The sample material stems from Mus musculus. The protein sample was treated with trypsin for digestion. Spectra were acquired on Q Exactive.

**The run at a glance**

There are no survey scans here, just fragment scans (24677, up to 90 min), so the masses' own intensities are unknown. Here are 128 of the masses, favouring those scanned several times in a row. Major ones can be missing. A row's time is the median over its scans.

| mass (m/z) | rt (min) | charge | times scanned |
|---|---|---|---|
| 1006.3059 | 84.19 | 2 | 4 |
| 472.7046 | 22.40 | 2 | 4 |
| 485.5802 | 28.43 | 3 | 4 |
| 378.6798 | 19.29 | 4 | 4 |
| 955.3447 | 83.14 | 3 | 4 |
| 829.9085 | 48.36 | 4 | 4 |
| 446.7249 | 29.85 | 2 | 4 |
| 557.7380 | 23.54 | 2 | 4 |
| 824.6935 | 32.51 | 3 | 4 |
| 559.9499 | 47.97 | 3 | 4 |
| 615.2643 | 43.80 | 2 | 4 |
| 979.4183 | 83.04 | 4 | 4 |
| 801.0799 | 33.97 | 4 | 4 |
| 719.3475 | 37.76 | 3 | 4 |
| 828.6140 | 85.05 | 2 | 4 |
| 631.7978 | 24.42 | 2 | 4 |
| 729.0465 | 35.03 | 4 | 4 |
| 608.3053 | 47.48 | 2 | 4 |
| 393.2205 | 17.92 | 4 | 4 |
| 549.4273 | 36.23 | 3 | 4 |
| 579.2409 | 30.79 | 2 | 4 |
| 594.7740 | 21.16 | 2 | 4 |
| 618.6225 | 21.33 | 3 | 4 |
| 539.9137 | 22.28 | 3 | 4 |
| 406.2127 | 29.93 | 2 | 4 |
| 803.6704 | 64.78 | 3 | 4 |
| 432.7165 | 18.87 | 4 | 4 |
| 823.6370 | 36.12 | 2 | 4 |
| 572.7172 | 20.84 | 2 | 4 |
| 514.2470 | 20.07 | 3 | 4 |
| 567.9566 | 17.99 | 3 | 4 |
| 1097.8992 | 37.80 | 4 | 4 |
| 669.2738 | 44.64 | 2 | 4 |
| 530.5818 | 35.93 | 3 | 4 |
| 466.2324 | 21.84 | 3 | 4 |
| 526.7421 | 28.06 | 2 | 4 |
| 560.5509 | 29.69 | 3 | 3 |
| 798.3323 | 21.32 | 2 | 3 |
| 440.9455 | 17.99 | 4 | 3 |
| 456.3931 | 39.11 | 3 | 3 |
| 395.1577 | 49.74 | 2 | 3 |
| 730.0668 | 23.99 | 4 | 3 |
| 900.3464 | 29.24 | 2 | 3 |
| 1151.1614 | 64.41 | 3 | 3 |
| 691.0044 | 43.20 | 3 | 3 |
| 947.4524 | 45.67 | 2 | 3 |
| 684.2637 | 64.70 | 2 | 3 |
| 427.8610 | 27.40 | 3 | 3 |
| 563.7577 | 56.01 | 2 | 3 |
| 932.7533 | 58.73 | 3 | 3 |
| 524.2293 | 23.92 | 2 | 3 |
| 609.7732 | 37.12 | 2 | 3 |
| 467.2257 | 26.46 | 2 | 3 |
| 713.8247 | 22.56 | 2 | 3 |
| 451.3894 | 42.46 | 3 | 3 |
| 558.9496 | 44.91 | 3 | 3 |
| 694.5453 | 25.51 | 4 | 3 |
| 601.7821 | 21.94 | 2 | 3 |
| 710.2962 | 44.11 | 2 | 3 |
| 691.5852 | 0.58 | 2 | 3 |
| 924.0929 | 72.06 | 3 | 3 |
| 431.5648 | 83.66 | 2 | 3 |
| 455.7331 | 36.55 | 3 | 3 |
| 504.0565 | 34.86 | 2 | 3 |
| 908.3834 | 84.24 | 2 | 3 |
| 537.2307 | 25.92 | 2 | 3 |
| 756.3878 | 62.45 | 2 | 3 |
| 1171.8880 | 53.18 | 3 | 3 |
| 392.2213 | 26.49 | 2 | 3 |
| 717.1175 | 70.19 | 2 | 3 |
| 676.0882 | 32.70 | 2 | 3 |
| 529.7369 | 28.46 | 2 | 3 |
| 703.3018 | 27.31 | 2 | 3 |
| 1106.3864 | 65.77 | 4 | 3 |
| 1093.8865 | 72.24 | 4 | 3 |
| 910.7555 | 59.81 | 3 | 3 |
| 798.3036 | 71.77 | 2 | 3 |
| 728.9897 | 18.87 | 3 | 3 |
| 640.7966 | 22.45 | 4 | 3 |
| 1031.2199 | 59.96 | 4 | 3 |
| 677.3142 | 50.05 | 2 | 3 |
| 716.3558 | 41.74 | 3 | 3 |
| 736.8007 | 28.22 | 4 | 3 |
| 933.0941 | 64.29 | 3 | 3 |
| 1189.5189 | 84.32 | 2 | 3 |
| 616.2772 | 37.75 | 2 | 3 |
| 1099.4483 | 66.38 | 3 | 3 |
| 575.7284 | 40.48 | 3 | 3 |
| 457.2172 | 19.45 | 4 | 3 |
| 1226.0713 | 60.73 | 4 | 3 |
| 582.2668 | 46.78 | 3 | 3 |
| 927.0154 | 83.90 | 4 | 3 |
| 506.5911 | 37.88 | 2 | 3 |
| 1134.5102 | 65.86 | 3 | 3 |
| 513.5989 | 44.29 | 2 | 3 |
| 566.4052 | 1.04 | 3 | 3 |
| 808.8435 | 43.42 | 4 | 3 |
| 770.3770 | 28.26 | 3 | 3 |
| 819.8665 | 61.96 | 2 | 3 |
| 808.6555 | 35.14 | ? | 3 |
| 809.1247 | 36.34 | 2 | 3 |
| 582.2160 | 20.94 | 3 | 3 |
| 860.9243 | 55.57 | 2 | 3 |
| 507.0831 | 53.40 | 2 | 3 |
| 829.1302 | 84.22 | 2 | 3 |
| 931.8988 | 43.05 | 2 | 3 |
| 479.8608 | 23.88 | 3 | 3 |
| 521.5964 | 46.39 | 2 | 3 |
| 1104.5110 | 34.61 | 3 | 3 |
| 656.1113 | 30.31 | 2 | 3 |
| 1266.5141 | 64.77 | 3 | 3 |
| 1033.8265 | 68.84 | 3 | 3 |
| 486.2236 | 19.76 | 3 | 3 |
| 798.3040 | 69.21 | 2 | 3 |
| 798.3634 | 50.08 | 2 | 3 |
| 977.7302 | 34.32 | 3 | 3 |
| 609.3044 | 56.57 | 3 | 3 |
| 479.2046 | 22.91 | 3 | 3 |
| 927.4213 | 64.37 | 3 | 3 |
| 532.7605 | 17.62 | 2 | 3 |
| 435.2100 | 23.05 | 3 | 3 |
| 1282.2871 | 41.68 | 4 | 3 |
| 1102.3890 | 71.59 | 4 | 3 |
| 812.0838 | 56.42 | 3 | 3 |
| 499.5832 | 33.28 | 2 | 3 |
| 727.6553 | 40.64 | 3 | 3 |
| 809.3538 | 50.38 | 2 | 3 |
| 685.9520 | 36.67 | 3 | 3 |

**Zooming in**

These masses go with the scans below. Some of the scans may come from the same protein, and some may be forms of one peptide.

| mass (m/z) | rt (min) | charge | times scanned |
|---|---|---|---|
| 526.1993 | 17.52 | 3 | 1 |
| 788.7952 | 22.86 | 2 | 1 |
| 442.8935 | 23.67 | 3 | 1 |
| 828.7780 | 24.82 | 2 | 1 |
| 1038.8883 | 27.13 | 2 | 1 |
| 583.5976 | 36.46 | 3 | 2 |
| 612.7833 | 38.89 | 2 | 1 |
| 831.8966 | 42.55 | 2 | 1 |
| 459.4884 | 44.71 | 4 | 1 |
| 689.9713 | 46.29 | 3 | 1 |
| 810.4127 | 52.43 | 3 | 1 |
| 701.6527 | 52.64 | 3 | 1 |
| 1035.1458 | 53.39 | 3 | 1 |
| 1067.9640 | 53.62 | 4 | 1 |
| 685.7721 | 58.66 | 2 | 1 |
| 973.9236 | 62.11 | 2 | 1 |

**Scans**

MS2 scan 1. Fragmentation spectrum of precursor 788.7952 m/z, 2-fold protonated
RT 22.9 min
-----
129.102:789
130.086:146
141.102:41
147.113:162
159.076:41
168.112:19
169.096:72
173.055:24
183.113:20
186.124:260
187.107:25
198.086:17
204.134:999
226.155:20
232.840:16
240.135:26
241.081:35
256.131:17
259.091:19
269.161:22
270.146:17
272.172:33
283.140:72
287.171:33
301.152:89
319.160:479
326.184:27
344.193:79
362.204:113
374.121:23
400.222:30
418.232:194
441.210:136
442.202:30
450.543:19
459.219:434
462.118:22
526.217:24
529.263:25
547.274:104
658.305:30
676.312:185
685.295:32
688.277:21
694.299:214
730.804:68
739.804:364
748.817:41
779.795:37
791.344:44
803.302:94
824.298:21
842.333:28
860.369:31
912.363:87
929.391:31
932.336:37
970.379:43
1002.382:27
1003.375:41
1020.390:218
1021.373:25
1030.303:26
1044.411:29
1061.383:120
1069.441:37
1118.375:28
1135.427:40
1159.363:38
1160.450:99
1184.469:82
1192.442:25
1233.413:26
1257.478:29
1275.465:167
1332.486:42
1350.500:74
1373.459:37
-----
Peptide candidates:
  KGTGDC(cam)S(ph)DEEVDGK 99%
Identified fragments: 147.113 (y1+), 204.134 (y2+), 319.160 (y3+), 418.232 (y4+), 547.274 (y5+), 676.312 (y6+), 791.344 (y7+), 1118.375 (y9+), 1233.413 (y10+), 186.124 (b2+), 287.171 (b3+), 344.193 (b4+), 459.219 (b5+), 1030.303 (b9+), 1159.363 (b10+), 1373.459 (b12+), 129.102 (y1-H2O+), 130.086 (y1-NH3+), 187.107 (y2-NH3+), 301.152 (y3-H2O+), 400.222 (y4-H2O+), 529.263 (y5-H2O+), 658.305 (y6-H2O+), 860.369 (y8-H3PO4+), 1020.390 (y9-H3PO4+), 1135.427 (y10-H3PO4+), 1192.442 (y11-H3PO4+), 1350.500 (y13-H3PO4+), 168.112 (b2-H2O+), 169.096 (b2-NH3+), 269.161 (b3-H2O+), 270.146 (b3-NH3+), 326.184 (b4-H2O+), 441.210 (b5-H2O+), 688.277 (b7-H3PO4+), 803.302 (b8-H3PO4+), 932.336 (b9-H3PO4+), 1061.383 (b10-H3PO4+), 1160.450 (b11-H3PO4+), 1275.465 (b12-H3PO4+), 1332.486 (b13-H3PO4+), 739.804 (p-H3PO4++), 779.795 (p-H2O++), 159.076 (int(GT)), 173.055 (int(GD)), 241.081 (int(EE-H2O)), 259.091 (int(EE)), 374.121 (int(DEE))

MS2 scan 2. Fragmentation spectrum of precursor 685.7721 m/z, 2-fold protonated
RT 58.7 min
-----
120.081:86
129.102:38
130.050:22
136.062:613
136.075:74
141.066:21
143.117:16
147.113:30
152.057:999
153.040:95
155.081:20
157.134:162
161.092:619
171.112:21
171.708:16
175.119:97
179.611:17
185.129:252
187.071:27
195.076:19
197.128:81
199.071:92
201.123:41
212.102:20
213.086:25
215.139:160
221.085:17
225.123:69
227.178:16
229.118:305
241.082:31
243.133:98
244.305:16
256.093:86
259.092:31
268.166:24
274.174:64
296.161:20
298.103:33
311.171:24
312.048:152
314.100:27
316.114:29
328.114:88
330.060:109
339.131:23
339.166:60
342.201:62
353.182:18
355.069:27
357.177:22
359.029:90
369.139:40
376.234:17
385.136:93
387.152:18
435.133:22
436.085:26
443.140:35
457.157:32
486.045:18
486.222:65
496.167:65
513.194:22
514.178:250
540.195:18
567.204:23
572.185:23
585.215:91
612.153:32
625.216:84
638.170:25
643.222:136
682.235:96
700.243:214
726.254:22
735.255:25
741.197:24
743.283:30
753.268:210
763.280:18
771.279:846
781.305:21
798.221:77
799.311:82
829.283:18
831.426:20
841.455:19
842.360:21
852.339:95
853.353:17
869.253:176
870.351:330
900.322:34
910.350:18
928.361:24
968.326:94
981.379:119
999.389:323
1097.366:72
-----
Peptide candidates:
  ADS(ph)EEEGAVELAA 99%
Identified fragments: 161.092 (y2+), 274.174 (y3+), 187.071 (b2+), 612.153 (b5+), 741.197 (b6+), 798.221 (b7+), 869.253 (b8+), 968.326 (b9+), 1097.366 (b10+), 256.093 (b3-H3PO4+), 385.136 (b4-H3PO4+), 514.178 (b5-H3PO4+), 643.222 (b6-H3PO4+), 700.243 (b7-H3PO4+), 771.279 (b8-H3PO4+), 870.351 (b9-H3PO4+), 999.389 (b10-H3PO4+), 298.103 (int(EEG-H2O)), 316.114 (int(EEG)), 342.201 (int(VEL)), 357.177 (int(EGAV)), 387.152 (int(EEGA))

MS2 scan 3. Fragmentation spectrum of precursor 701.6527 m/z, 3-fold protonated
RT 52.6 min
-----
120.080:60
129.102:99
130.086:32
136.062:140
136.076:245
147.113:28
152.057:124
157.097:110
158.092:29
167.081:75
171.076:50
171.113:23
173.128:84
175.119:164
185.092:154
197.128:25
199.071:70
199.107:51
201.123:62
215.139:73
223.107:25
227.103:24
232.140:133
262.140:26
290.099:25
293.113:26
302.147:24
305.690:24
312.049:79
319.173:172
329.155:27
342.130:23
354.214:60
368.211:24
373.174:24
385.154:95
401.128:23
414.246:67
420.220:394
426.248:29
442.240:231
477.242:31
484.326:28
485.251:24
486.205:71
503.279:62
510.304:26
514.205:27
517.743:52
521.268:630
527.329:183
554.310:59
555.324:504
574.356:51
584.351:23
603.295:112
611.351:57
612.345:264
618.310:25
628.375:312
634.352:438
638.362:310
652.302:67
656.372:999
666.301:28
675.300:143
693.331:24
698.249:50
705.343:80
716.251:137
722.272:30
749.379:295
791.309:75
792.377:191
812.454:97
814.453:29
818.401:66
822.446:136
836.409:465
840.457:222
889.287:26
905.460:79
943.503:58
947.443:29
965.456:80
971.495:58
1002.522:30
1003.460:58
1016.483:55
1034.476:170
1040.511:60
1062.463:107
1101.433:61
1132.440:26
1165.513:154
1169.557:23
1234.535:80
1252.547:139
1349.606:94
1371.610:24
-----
Peptide candidates:
  RDGLLTPSMS(ph)ESDLTTSGR 99%
Identified fragments: 175.119 (y1+), 232.140 (y2+), 319.173 (y3+), 420.220 (y4+), 521.268 (y5+), 634.352 (y6+), 749.379 (y7+), 836.409 (y8+), 965.456 (y9+), 329.155 (b3+), 442.240 (b4+), 555.324 (b5+), 656.372 (b6+), 840.457 (b8+), 971.495 (b9+), 158.092 (y1-NH3+), 302.147 (y3-NH3+), 818.401 (y8-H2O+), 947.443 (y9-H2O+), 1034.476 (y10-H3PO4+), 517.743 (y10-H3PO4++), 1165.513 (y11-H3PO4+), 1252.547 (y12-H3PO4+), 1349.606 (y13-H3PO4+), 675.300 (y13-H3PO4++), 638.362 (b6-H2O+), 368.211 (b7-H2O++), 822.446 (b8-H2O+), 477.242 (b9-H2O++), 1040.511 (b10-H3PO4+), 1169.557 (b11-H3PO4+), 1371.610 (b13-H3PO4+), 414.246 (a4+), 527.329 (a5+), 628.375 (a6+), 943.503 (a9+), 157.097 (int(PS-CO)), 167.081 (int(PS-H2O)), 171.113 (int(GL)), 185.092 (int(PS)), 197.128 (int(LT-H2O)), 199.107 (int(TP)), 215.139 (int(LT))

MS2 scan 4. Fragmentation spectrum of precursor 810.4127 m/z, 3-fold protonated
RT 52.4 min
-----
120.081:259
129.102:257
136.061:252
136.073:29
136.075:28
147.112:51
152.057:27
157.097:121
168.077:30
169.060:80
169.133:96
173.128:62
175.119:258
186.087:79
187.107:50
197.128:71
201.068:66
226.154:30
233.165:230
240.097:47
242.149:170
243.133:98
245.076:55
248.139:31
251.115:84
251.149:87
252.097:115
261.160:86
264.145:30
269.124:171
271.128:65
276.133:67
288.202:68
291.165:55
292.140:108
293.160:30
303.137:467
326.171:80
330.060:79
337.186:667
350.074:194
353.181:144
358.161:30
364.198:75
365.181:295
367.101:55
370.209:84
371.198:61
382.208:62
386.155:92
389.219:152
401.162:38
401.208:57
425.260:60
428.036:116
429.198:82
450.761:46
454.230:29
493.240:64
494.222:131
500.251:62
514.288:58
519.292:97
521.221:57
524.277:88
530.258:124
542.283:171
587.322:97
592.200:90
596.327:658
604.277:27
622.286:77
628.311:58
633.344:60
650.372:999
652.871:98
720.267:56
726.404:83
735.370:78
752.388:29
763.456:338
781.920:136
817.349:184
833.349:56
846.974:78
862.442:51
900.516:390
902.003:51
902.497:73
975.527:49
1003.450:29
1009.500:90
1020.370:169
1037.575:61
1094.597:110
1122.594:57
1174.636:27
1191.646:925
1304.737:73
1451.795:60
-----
Peptide candidates:
  QGT(ph)LEQLQFIPGHHLPQHLR 99%
Identified fragments: 175.119 (y1+), 288.202 (y2+), 425.260 (y3+), 650.372 (y5+), 763.456 (y6+), 900.516 (y7+), 450.761 (y7++), 1037.575 (y8+), 519.292 (y8++), 1094.597 (y9+), 1191.646 (y10+), 596.327 (y10++), 1304.737 (y11+), 652.871 (y11++), 1451.795 (y12+), 726.404 (y12++), 846.974 (y14++), 975.527 (y16++), 186.087 (b2+), 367.101 (b3+), 633.344 (y5-NH3+), 781.920 (y13-NH3++), 902.497 (y15-NH3++), 168.077 (b2-H2O+), 169.060 (b2-NH3+), 269.124 (b3-H3PO4+), 350.074 (b3-NH3+), 382.208 (b4-H3PO4+), 592.200 (b5-NH3+), 752.388 (b7-H3PO4+), 833.349 (b7-NH3+), 233.165 (int(FI-CO)), 242.149 (int(QL)), 243.133 (int(LE)), 248.139 (int(QF-CO)), 251.149 (int(HL)), 261.160 (int(FI)), 276.133 (int(QF)), 292.140 (int(PGH)), 370.209 (int(QLQ)), 389.219 (int(LQF)), 429.198 (int(PGHH)), 542.283 (int(PGHHL)), 120.081 (Imm-F)

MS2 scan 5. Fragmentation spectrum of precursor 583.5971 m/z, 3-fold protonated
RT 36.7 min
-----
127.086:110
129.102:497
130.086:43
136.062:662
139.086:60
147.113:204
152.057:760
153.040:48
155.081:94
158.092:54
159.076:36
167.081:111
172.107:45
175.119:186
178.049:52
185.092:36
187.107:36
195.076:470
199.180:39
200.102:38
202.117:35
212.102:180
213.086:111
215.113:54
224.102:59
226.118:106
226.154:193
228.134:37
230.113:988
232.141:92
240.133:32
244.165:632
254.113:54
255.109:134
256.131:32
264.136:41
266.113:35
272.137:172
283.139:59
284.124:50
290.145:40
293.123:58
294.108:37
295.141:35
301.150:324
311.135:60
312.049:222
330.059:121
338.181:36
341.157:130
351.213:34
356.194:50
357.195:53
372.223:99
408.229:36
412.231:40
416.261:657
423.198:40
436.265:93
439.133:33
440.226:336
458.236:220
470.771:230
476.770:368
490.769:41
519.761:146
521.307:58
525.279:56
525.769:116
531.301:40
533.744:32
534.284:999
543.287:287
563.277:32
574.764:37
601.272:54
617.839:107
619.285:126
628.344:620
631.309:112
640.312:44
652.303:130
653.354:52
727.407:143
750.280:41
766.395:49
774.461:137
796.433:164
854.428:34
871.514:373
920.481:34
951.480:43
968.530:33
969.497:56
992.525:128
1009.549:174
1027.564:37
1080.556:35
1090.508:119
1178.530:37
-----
Peptide candidates:
  TQAAGPSS(ph)PPRPPT(ph)PK 98%
Identified fragments: 147.113 (y1+), 244.165 (y2+), 619.285 (y5+), 969.497 (y8+), 230.113 (b2+), 301.150 (b3+), 129.102 (y1-H2O+), 130.086 (y1-NH3+), 226.154 (y2-H2O+), 521.307 (y5-H3PO4+), 601.272 (y5-H2O+), 774.461 (y7-H3PO4+), 854.428 (y7-H2O+), 871.514 (y8-H3PO4+), 951.480 (y8-H2O+), 436.265 (y8-H3PO4++), 519.761 (y9-H3PO4++), 563.277 (y10-H3PO4++), 640.312 (y12-H3PO4++), 212.102 (b2-H2O+), 213.086 (b2-NH3+), 283.139 (b3-H2O+), 284.124 (b3-NH3+), 202.117 (a2+), 200.102 (int(AAG)), 226.118 (int(AGP)), 351.213 (int(PPR))

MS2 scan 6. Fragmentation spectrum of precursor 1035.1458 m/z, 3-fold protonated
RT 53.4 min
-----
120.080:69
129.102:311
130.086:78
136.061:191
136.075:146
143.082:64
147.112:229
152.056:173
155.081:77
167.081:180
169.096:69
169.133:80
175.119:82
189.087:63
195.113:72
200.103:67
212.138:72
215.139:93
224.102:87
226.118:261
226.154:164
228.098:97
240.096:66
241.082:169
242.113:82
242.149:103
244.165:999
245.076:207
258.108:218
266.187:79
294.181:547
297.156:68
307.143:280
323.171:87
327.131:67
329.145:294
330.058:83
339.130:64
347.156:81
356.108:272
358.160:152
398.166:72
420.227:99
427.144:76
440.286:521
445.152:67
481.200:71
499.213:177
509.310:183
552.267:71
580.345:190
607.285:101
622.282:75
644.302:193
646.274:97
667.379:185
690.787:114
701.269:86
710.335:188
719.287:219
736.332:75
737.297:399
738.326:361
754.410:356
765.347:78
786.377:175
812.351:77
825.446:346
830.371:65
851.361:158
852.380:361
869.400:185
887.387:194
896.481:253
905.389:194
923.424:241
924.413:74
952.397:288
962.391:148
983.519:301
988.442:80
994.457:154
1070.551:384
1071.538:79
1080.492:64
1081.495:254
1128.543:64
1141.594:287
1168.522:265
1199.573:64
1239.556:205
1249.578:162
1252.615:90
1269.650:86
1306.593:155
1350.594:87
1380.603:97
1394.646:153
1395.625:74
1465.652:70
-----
Peptide candidates:
  TSSASTSDPAGPSYAAATLQASSAASSAS(ph)PVPK 99%
Identified fragments: 147.112 (y1+), 244.165 (y2+), 440.286 (y4+), 607.285 (y5+), 765.347 (y7+), 852.380 (y8+), 923.424 (y9+), 994.457 (y10+), 1081.495 (y11+), 1168.522 (y12+), 1239.556 (y13+), 189.087 (b2+), 347.156 (b4+), 737.297 (b8+), 905.389 (b10+), 962.391 (b11+), 1380.603 (b15+), 129.102 (y1-H2O+), 130.086 (y1-NH3+), 226.154 (y2-H2O+), 509.310 (y5-H3PO4+), 580.345 (y6-H3PO4+), 667.379 (y7-H3PO4+), 754.410 (y8-H3PO4+), 825.446 (y9-H3PO4+), 896.481 (y10-H3PO4+), 983.519 (y11-H3PO4+), 1070.551 (y12-H3PO4+), 1141.594 (y13-H3PO4+), 1269.650 (y14-H3PO4+), 1350.594 (y14-NH3+), 258.108 (b3-H2O+), 329.145 (b4-H2O+), 719.287 (b8-H2O+), 887.387 (b10-H2O+), 143.082 (int(AA)), 155.081 (int(GP)), 169.096 (int(PA)), 200.103 (int(QA)), 215.139 (int(TL)), 224.102 (int(GPS-H2O)), 226.118 (int(PAG)), 242.113 (int(GPS)), 242.149 (int(LQ)), 294.181 (int(PVP)), 323.171 (int(PAGP)), 136.075 (Imm-Y)

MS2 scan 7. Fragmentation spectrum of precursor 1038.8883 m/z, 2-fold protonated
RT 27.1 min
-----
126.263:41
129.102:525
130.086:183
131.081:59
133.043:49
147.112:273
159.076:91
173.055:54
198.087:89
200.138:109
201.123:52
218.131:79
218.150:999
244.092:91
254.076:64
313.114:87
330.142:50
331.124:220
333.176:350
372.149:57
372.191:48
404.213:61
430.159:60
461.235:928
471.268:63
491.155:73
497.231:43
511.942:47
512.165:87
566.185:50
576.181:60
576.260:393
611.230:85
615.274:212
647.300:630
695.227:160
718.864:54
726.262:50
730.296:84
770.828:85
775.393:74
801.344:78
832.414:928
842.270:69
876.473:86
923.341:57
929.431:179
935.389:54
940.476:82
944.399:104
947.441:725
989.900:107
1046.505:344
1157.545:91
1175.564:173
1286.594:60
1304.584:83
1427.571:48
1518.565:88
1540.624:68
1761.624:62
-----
Peptide candidates:
  GTGDC(cam)S(ph)DEEVDGKADGADAK 99%
Identified fragments: 147.112 (y1+), 218.150 (y2+), 333.176 (y3+), 404.213 (y4+), 461.235 (y5+), 576.260 (y6+), 647.300 (y7+), 775.393 (y8+), 832.414 (y9+), 947.441 (y10+), 1046.505 (y11+), 1304.584 (y13+), 159.076 (b2+), 331.124 (b4+), 491.155 (b5+), 129.102 (y1-H2O+), 130.086 (y1-NH3+), 200.138 (y2-H2O+), 201.123 (y2-NH3+), 929.431 (y10-H2O+), 1157.545 (y12-H2O+), 1286.594 (y13-H2O+), 198.087 (b3-H2O+), 313.114 (b4-H2O+), 1518.565 (b15-H3PO4+), 131.081 (a2+), 989.900 (p-H3PO4++), 173.055 (int(GD)), 244.092 (int(ADG)), 133.043 (Imm-C(cam))

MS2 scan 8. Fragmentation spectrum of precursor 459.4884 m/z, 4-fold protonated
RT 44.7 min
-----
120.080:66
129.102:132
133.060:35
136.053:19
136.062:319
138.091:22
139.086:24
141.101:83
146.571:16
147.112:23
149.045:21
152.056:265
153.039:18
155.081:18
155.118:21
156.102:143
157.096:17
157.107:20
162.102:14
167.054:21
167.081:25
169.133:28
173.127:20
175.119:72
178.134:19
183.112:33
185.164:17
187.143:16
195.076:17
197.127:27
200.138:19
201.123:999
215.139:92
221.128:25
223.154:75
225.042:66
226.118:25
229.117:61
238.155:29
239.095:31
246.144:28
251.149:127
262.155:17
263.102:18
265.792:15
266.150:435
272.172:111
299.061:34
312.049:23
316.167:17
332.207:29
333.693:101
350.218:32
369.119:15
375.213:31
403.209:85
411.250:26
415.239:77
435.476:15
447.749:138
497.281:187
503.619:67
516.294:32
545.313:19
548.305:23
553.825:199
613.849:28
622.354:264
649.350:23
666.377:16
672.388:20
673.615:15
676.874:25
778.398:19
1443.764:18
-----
Peptide candidates:
  DIS(ph)PVHLVVETHRPR 99%
Identified fragments: 175.119 (y1+), 272.172 (y2+), 666.377 (y5+), 333.693 (y5++), 447.749 (y7++), 497.281 (y8++), 553.825 (y9++), 622.354 (y10++), 415.239 (y10+++), 229.117 (b2+), 157.107 (y1-H2O+), 411.250 (y3-NH3+), 548.305 (y4-NH3+), 649.350 (y5-NH3+), 778.398 (y6-NH3+), 545.313 (y9-NH3++), 316.167 (b6-H3PO4++), 201.123 (a2+), 169.133 (int(PV-CO)), 197.127 (int(PV)), 223.154 (int(HL-CO)), 251.149 (int(HL)), 350.218 (int(VHL))

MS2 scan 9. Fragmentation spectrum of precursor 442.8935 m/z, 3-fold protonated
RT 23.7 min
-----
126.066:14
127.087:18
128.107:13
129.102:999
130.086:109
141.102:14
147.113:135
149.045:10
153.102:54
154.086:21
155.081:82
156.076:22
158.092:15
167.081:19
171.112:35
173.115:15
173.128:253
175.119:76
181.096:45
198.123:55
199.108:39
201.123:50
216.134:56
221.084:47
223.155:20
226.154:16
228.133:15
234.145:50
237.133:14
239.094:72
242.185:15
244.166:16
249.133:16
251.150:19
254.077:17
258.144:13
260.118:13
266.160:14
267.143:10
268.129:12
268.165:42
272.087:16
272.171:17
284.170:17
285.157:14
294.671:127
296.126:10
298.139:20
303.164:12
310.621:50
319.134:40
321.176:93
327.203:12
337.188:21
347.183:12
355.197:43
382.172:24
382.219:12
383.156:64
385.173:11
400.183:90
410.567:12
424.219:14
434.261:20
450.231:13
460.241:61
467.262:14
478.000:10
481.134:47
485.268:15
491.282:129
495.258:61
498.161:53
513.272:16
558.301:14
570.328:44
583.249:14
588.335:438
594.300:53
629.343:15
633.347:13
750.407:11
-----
Peptide candidates:
  KSS(ph)DIKPGLSSK 65%
  KS(ph)SDIKPGLSSK 30%
Identified fragments (first sequence): 147.113 (y1+), 234.145 (y2+), 321.176 (y3+), 434.261 (y4+), 491.282 (y5+), 588.335 (y6+), 294.671 (y6++), 216.134 (b2+), 498.161 (b4+), 129.102 (y1-H2O+), 130.086 (y1-NH3+), 303.164 (y3-H2O+), 570.328 (y6-H2O+), 198.123 (b2-H2O+), 199.108 (b2-NH3+), 285.157 (b3-H3PO4+), 400.183 (b4-H3PO4+), 481.134 (b4-NH3+), 513.272 (b5-H3PO4+), 258.144 (int(GLS)), 268.165 (int(PGL)), 355.197 (int(PGLS))

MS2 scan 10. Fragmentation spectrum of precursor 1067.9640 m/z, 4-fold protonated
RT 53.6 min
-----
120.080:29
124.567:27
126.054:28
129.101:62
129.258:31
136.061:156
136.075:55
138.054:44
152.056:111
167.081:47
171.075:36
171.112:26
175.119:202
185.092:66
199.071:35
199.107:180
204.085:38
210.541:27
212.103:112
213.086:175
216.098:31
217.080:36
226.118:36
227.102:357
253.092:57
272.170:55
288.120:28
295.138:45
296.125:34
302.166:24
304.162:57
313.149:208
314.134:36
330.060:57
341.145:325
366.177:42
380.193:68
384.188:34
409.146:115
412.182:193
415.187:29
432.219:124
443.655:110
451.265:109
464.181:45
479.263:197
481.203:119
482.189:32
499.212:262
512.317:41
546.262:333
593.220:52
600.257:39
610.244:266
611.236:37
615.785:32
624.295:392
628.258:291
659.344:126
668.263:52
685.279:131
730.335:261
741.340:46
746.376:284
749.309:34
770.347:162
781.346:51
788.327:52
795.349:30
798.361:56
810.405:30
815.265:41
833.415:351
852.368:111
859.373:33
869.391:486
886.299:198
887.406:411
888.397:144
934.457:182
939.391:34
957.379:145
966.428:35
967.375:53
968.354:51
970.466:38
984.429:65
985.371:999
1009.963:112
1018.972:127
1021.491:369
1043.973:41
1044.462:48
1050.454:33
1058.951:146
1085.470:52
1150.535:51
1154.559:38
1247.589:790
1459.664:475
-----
Peptide candidates:
  HDSS(ph)PPNAVPNTADEGIADTLPENASEPDPESTSSLNQER 65%
  HDS(ph)SPPNAVPNTADEGIADTLPENASEPDPESTSSLNQER 25%
Identified fragments (first sequence): 175.119 (y1+), 304.162 (y2+), 432.219 (y3+), 546.262 (y4+), 659.344 (y5+), 746.376 (y6+), 833.415 (y7+), 934.457 (y8+), 1021.491 (y9+), 1150.535 (y10+), 1247.589 (y11+), 624.295 (y11++), 1459.664 (y13+), 730.335 (y13++), 1043.973 (y19++), 253.092 (b2+), 815.265 (b7+), 886.299 (b8+), 443.655 (b8++), 985.371 (b9+), 415.187 (y3-NH3+), 615.785 (y11-NH3++), 409.146 (b4-H3PO4+), 788.327 (b8-H3PO4+), 887.406 (b9-H3PO4+), 967.375 (b9-H2O+), 968.354 (b9-NH3+), 957.379 (a9+), 171.112 (int(AV)), 185.092 (int(PD-CO)), 199.071 (int(DT-H2O)), 199.107 (int(PE-CO)), 212.103 (int(PN)), 213.086 (int(PD)), 216.098 (int(NT)), 217.080 (int(DT)), 227.102 (int(PE)), 288.120 (int(TAD)), 295.138 (int(PNT-H2O)), 296.125 (int(SEP-H2O)), 313.149 (int(PNT)), 314.134 (int(SEP)), 341.145 (int(PEN)), 380.193 (int(PPNA)), 384.188 (int(PNTA)), 412.182 (int(PENA)), 479.263 (int(PPNAV)), 499.212 (int(PNTAD)), 628.258 (int(PNTADE))

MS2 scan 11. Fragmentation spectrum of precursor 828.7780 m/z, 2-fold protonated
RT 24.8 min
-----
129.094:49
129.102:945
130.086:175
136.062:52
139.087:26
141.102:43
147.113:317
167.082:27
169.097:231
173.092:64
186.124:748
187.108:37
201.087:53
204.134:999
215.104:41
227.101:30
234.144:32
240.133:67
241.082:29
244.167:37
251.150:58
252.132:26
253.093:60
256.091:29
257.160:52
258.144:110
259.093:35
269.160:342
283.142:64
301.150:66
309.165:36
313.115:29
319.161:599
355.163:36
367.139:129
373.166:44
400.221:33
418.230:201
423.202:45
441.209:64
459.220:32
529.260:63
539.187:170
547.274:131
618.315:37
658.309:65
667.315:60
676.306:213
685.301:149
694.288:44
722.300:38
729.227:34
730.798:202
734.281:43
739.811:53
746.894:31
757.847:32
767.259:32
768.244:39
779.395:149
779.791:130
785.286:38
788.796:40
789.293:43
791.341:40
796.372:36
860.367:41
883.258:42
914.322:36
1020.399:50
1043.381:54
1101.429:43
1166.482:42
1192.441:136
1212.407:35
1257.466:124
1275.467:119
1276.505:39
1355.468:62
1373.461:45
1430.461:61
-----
Relative to scan 1, the neutral mass is about 79.97 Da heavier. Shared peaks include that scan's b2+, y1+, y2+, y3+, y4+, y5+ and y7+. Moved by the same mass: scan 1's b3+ to 367.139, b5+ to 539.187.
Peptide candidates:
  KGT(ph)GDC(cam)S(ph)DEEVDGK 98%
Identified fragments: 147.113 (y1+), 204.134 (y2+), 319.161 (y3+), 418.230 (y4+), 547.274 (y5+), 791.341 (y7+), 186.124 (b2+), 367.139 (b3+), 539.187 (b5+), 129.102 (y1-H2O+), 130.086 (y1-NH3+), 187.108 (y2-NH3+), 301.150 (y3-H2O+), 400.221 (y4-H2O+), 529.260 (y5-H2O+), 658.309 (y6-H2O+), 860.367 (y8-H3PO4+), 1020.399 (y9-H3PO4+), 1192.441 (y11-H3PO4+), 1373.461 (y12-H3PO4+), 169.097 (b2-NH3+), 269.160 (b3-H3PO4+), 441.209 (b5-H3PO4+), 768.244 (b7-H3PO4+), 883.258 (b8-H3PO4+), 779.791 (p-H3PO4++), 215.104 (int(VD)), 241.082 (int(EE-H2O)), 259.093 (int(EE))

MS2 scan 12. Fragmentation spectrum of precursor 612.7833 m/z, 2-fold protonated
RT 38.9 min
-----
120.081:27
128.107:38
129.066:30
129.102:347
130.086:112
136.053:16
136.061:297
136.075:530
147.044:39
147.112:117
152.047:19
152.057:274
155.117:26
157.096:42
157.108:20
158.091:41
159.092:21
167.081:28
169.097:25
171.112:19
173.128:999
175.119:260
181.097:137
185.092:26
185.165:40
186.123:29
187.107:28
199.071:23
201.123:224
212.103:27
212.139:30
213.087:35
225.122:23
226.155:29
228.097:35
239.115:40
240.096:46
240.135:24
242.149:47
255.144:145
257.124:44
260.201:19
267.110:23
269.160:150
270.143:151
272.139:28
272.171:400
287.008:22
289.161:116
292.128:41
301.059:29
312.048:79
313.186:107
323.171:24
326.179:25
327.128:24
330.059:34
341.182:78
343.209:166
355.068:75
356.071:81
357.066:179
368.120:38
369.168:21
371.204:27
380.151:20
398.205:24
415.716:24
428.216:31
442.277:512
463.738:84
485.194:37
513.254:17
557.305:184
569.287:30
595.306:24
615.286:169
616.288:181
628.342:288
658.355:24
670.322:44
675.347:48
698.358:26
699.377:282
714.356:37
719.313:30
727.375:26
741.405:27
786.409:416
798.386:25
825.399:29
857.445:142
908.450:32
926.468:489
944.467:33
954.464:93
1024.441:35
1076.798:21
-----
Peptide candidates:
  TVS(ph)ASAADVAPR 99%
Identified fragments: 175.119 (y1+), 272.171 (y2+), 343.209 (y3+), 442.277 (y4+), 557.305 (y5+), 628.342 (y6+), 699.377 (y7+), 786.409 (y8+), 857.445 (y9+), 1024.441 (y10+), 201.123 (b2+), 368.120 (b3+), 157.108 (y1-H2O+), 158.091 (y1-NH3+), 255.144 (y2-NH3+), 326.179 (y3-NH3+), 926.468 (y10-H3PO4+), 463.738 (y10-H3PO4++), 270.143 (b3-H3PO4+), 341.182 (b4-H3PO4+), 428.216 (b5-H3PO4+), 173.128 (a2+), 169.097 (int(AP)), 171.112 (int(VA))

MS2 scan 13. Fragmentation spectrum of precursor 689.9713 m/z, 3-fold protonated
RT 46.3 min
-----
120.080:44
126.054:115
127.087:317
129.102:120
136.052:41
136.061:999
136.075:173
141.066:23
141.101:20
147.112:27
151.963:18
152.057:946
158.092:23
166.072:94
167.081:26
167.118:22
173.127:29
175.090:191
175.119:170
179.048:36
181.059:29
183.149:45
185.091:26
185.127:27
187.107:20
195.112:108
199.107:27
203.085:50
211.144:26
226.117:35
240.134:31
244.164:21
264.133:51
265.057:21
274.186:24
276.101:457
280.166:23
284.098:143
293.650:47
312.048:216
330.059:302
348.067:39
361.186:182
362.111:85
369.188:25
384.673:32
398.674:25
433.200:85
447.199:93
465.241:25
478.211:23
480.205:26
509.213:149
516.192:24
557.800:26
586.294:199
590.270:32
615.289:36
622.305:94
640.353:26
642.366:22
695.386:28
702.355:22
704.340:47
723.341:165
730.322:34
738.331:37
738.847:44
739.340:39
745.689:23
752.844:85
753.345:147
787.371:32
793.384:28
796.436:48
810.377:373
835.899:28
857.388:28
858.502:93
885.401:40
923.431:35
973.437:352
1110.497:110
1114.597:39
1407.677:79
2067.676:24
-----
Peptide candidates:
  AMPPPS(ph)PSLHYSTLSC(cam)SR 99%
Identified fragments: 175.119 (y1+), 509.213 (y4+), 622.305 (y5+), 723.341 (y6+), 810.377 (y7+), 973.437 (y8+), 1110.497 (y9+), 1407.677 (y12+), 704.340 (y12++), 203.085 (b2+), 158.092 (y1-NH3+), 478.211 (y8-H2O++), 738.847 (y13-H3PO4++), 787.371 (y14-H3PO4++), 835.899 (y15-H3PO4++), 175.090 (a2+), 362.111 (int(PPS(ph))), 136.075 (Imm-Y)

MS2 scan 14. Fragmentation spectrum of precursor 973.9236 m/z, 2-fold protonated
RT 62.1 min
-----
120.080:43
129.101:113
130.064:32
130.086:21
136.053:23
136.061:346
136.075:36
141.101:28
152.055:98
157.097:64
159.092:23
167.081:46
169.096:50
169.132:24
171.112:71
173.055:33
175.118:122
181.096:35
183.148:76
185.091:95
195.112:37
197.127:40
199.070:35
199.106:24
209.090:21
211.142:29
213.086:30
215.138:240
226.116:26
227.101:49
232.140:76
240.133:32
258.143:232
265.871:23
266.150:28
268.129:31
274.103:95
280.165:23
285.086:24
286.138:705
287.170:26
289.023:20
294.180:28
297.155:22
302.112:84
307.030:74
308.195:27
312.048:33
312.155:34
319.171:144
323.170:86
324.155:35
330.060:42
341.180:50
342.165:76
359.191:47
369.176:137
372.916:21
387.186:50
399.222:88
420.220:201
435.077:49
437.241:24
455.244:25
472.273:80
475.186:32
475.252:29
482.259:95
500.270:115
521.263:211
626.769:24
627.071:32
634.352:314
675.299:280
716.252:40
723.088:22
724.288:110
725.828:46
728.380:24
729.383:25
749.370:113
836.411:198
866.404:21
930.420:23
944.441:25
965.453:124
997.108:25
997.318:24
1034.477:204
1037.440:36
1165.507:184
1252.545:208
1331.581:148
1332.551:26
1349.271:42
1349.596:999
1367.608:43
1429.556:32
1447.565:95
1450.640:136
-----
Compared with scan 3, this peptide measures about 156.10 Da lighter. The peaks in common include scan 3's y2+, y3+, y4+, y5+, y6+, y7+, y8+ and y9+. Moved by the same mass: scan 3's b3+ to 173.055 (b2+ here), b4+ to 286.138 (b3+ here), b5+ to 399.222 (b4+ here), b6+ to 500.270 (b5+ here).
Peptide candidates:
  DGLLTPSMS(ph)ESDLTTSGR 98%
Identified fragments: 175.118 (y1+), 232.140 (y2+), 319.171 (y3+), 420.220 (y4+), 521.263 (y5+), 634.352 (y6+), 749.370 (y7+), 836.411 (y8+), 965.453 (y9+), 1447.565 (y13+), 724.288 (y13++), 173.055 (b2+), 286.138 (b3+), 399.222 (b4+), 500.270 (b5+), 1034.477 (y10-H3PO4+), 1165.507 (y11-H3PO4+), 1252.545 (y12-H3PO4+), 626.769 (y12-H3PO4++), 1349.596 (y13-H3PO4+), 1429.556 (y13-H2O+), 675.299 (y13-H3PO4++), 1450.640 (y14-H3PO4+), 725.828 (y14-H3PO4++), 268.129 (b3-H2O+), 482.259 (b5-H2O+), 258.143 (a3+), 472.273 (a5+), 157.097 (int(PS-CO)), 167.081 (int(PS-H2O)), 171.112 (int(GL)), 181.096 (int(TP-H2O)), 185.091 (int(PS)), 197.127 (int(LT-H2O)), 199.106 (int(TP)), 215.138 (int(LT))

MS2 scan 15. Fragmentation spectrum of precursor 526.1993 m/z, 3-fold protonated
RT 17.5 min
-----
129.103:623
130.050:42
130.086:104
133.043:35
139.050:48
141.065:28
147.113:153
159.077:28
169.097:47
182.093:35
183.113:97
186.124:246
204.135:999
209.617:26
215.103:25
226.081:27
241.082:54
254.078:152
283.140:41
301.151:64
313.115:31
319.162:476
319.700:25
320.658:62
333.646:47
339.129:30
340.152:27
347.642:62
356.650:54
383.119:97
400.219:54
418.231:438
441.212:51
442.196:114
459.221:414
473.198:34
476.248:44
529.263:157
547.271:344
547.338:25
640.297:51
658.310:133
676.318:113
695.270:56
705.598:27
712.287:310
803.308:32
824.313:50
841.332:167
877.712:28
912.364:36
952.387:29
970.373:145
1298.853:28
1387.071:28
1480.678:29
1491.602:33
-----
The same neutral mass as scan 1, at another charge, but 5 min earlier. The peaks in common include that scan's b2+, b5+, y1+, y2+, y3+, y4+, y5+ and y6+.
Peptide candidates:
  KGTGDC(cam)S(ph)DEEVDGK 98%
Identified fragments: 147.113 (y1+), 204.135 (y2+), 319.162 (y3+), 418.231 (y4+), 209.617 (y4++), 547.271 (y5+), 676.318 (y6+), 186.124 (b2+), 459.221 (b5+), 129.103 (y1-H2O+), 130.086 (y1-NH3+), 301.151 (y3-H2O+), 400.219 (y4-H2O+), 529.263 (y5-H2O+), 658.310 (y6-H2O+), 169.097 (b2-NH3+), 441.212 (b5-H2O+), 442.196 (b5-NH3+), 803.308 (b8-H3PO4+), 141.065 (int(GT-H2O)), 159.077 (int(GT)), 215.103 (int(VD)), 133.043 (Imm-C(cam))

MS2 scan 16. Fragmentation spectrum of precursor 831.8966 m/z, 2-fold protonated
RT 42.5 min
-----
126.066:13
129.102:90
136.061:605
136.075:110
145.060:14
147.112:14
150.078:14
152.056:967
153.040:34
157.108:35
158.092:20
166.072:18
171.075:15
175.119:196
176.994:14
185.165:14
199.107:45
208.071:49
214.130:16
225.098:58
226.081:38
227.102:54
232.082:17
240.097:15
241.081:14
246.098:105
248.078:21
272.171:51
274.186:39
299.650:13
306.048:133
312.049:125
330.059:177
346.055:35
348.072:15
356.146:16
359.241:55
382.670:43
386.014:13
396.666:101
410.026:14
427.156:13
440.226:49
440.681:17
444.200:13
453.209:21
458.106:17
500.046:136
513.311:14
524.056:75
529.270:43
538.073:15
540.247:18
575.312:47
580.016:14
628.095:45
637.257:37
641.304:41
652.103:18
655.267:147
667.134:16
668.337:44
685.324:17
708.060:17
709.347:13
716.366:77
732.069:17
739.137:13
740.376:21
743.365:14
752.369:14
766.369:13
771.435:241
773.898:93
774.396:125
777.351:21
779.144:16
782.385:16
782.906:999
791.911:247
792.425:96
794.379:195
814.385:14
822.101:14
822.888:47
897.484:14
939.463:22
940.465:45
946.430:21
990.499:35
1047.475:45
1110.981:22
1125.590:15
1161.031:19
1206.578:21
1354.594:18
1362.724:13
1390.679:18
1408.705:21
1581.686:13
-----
Peptide candidates:
  RGPEVEGS(ph)PVSEALR 99%
Identified fragments: 175.119 (y1+), 359.241 (y3+), 575.312 (y5+), 771.435 (y7+), 214.130 (b2+), 440.226 (b4+), 668.337 (b6+), 157.108 (y1-H2O+), 158.092 (y1-NH3+), 897.484 (y9-H3PO4+), 1125.590 (y11-H3PO4+), 1408.705 (y14-H3PO4+), 794.379 (b8-H3PO4+), 990.499 (b10-H3PO4+), 1206.578 (b12-H3PO4+), 782.906 (p-H3PO4++), 822.888 (p-H2O++)

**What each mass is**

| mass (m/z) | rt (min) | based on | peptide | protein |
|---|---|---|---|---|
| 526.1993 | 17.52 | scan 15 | KGTGDC(cam)S(ph)DEEVDGK | Myh9 |
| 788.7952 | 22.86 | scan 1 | KGTGDC(cam)S(ph)DEEVDGK | Myh9 |
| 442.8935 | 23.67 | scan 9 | KSS(ph)DIKPGLSSK (site uncertain) | Nufip2 |
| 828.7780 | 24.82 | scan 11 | KGT(ph)GDC(cam)S(ph)DEEVDGK | Myh9 |
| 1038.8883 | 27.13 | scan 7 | GTGDC(cam)S(ph)DEEVDGKADGADAK | Myh9 |
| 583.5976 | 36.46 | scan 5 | TQAAGPSS(ph)PPRPPT(ph)PK | Xrcc1 |
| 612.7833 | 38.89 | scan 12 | TVS(ph)ASAADVAPR | Ptpn21 |
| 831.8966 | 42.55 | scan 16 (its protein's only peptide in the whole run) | RGPEVEGS(ph)PVSEALR | Brwd1 (rests on one peptide) |
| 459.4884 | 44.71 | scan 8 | DIS(ph)PVHLVVETHRPR | Ptpn21 |
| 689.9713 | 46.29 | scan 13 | AMPPPS(ph)PSLHYSTLSC(cam)SR | Shisa7 |
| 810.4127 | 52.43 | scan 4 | QGT(ph)LEQLQFIPGHHLPQHLR | Shisa7 |
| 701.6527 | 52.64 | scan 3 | RDGLLTPSMS(ph)ESDLTTSGR | Ptpn21 |
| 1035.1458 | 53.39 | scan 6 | TSSASTSDPAGPSYAAATLQASSAASSAS(ph)PVPK | Xrcc1 |
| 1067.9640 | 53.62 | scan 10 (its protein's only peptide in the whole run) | HDSS(ph)PPNAVPNTADEGIADTLPENASEPDPESTSSLNQER (site uncertain) | Dido1 (rests on one peptide) |
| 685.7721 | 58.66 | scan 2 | ADS(ph)EEEGAVELAA | Dync1i1 |
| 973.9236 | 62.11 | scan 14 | DGLLTPSMS(ph)ESDLTTSGR | Ptpn21 |

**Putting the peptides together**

- Scans 1, 7, 11 and 15: 2 peptides of Myosin-9 (Myh9, Q8VDD5). These scans cover residues 1937-1957 of its 1960 residues.
- Scans 3, 8, 12 and 14: 4 peptides of Tyrosine-protein phosphatase non-receptor type 21 (Ptpn21, Q62136). These scans cover residues 656-667 and 775-808 of its 1176 residues.
- Scans 4 and 13: 2 peptides of Protein shisa-7 (Shisa7, Q8C3Q5). These scans cover residues 299-316 and 530-549 of its 558 residues.
- Scans 5 and 6: 2 peptides of DNA repair protein XRCC1 (Xrcc1, Q60596). These scans cover residues 200-232 and 439-454 of its 631 residues.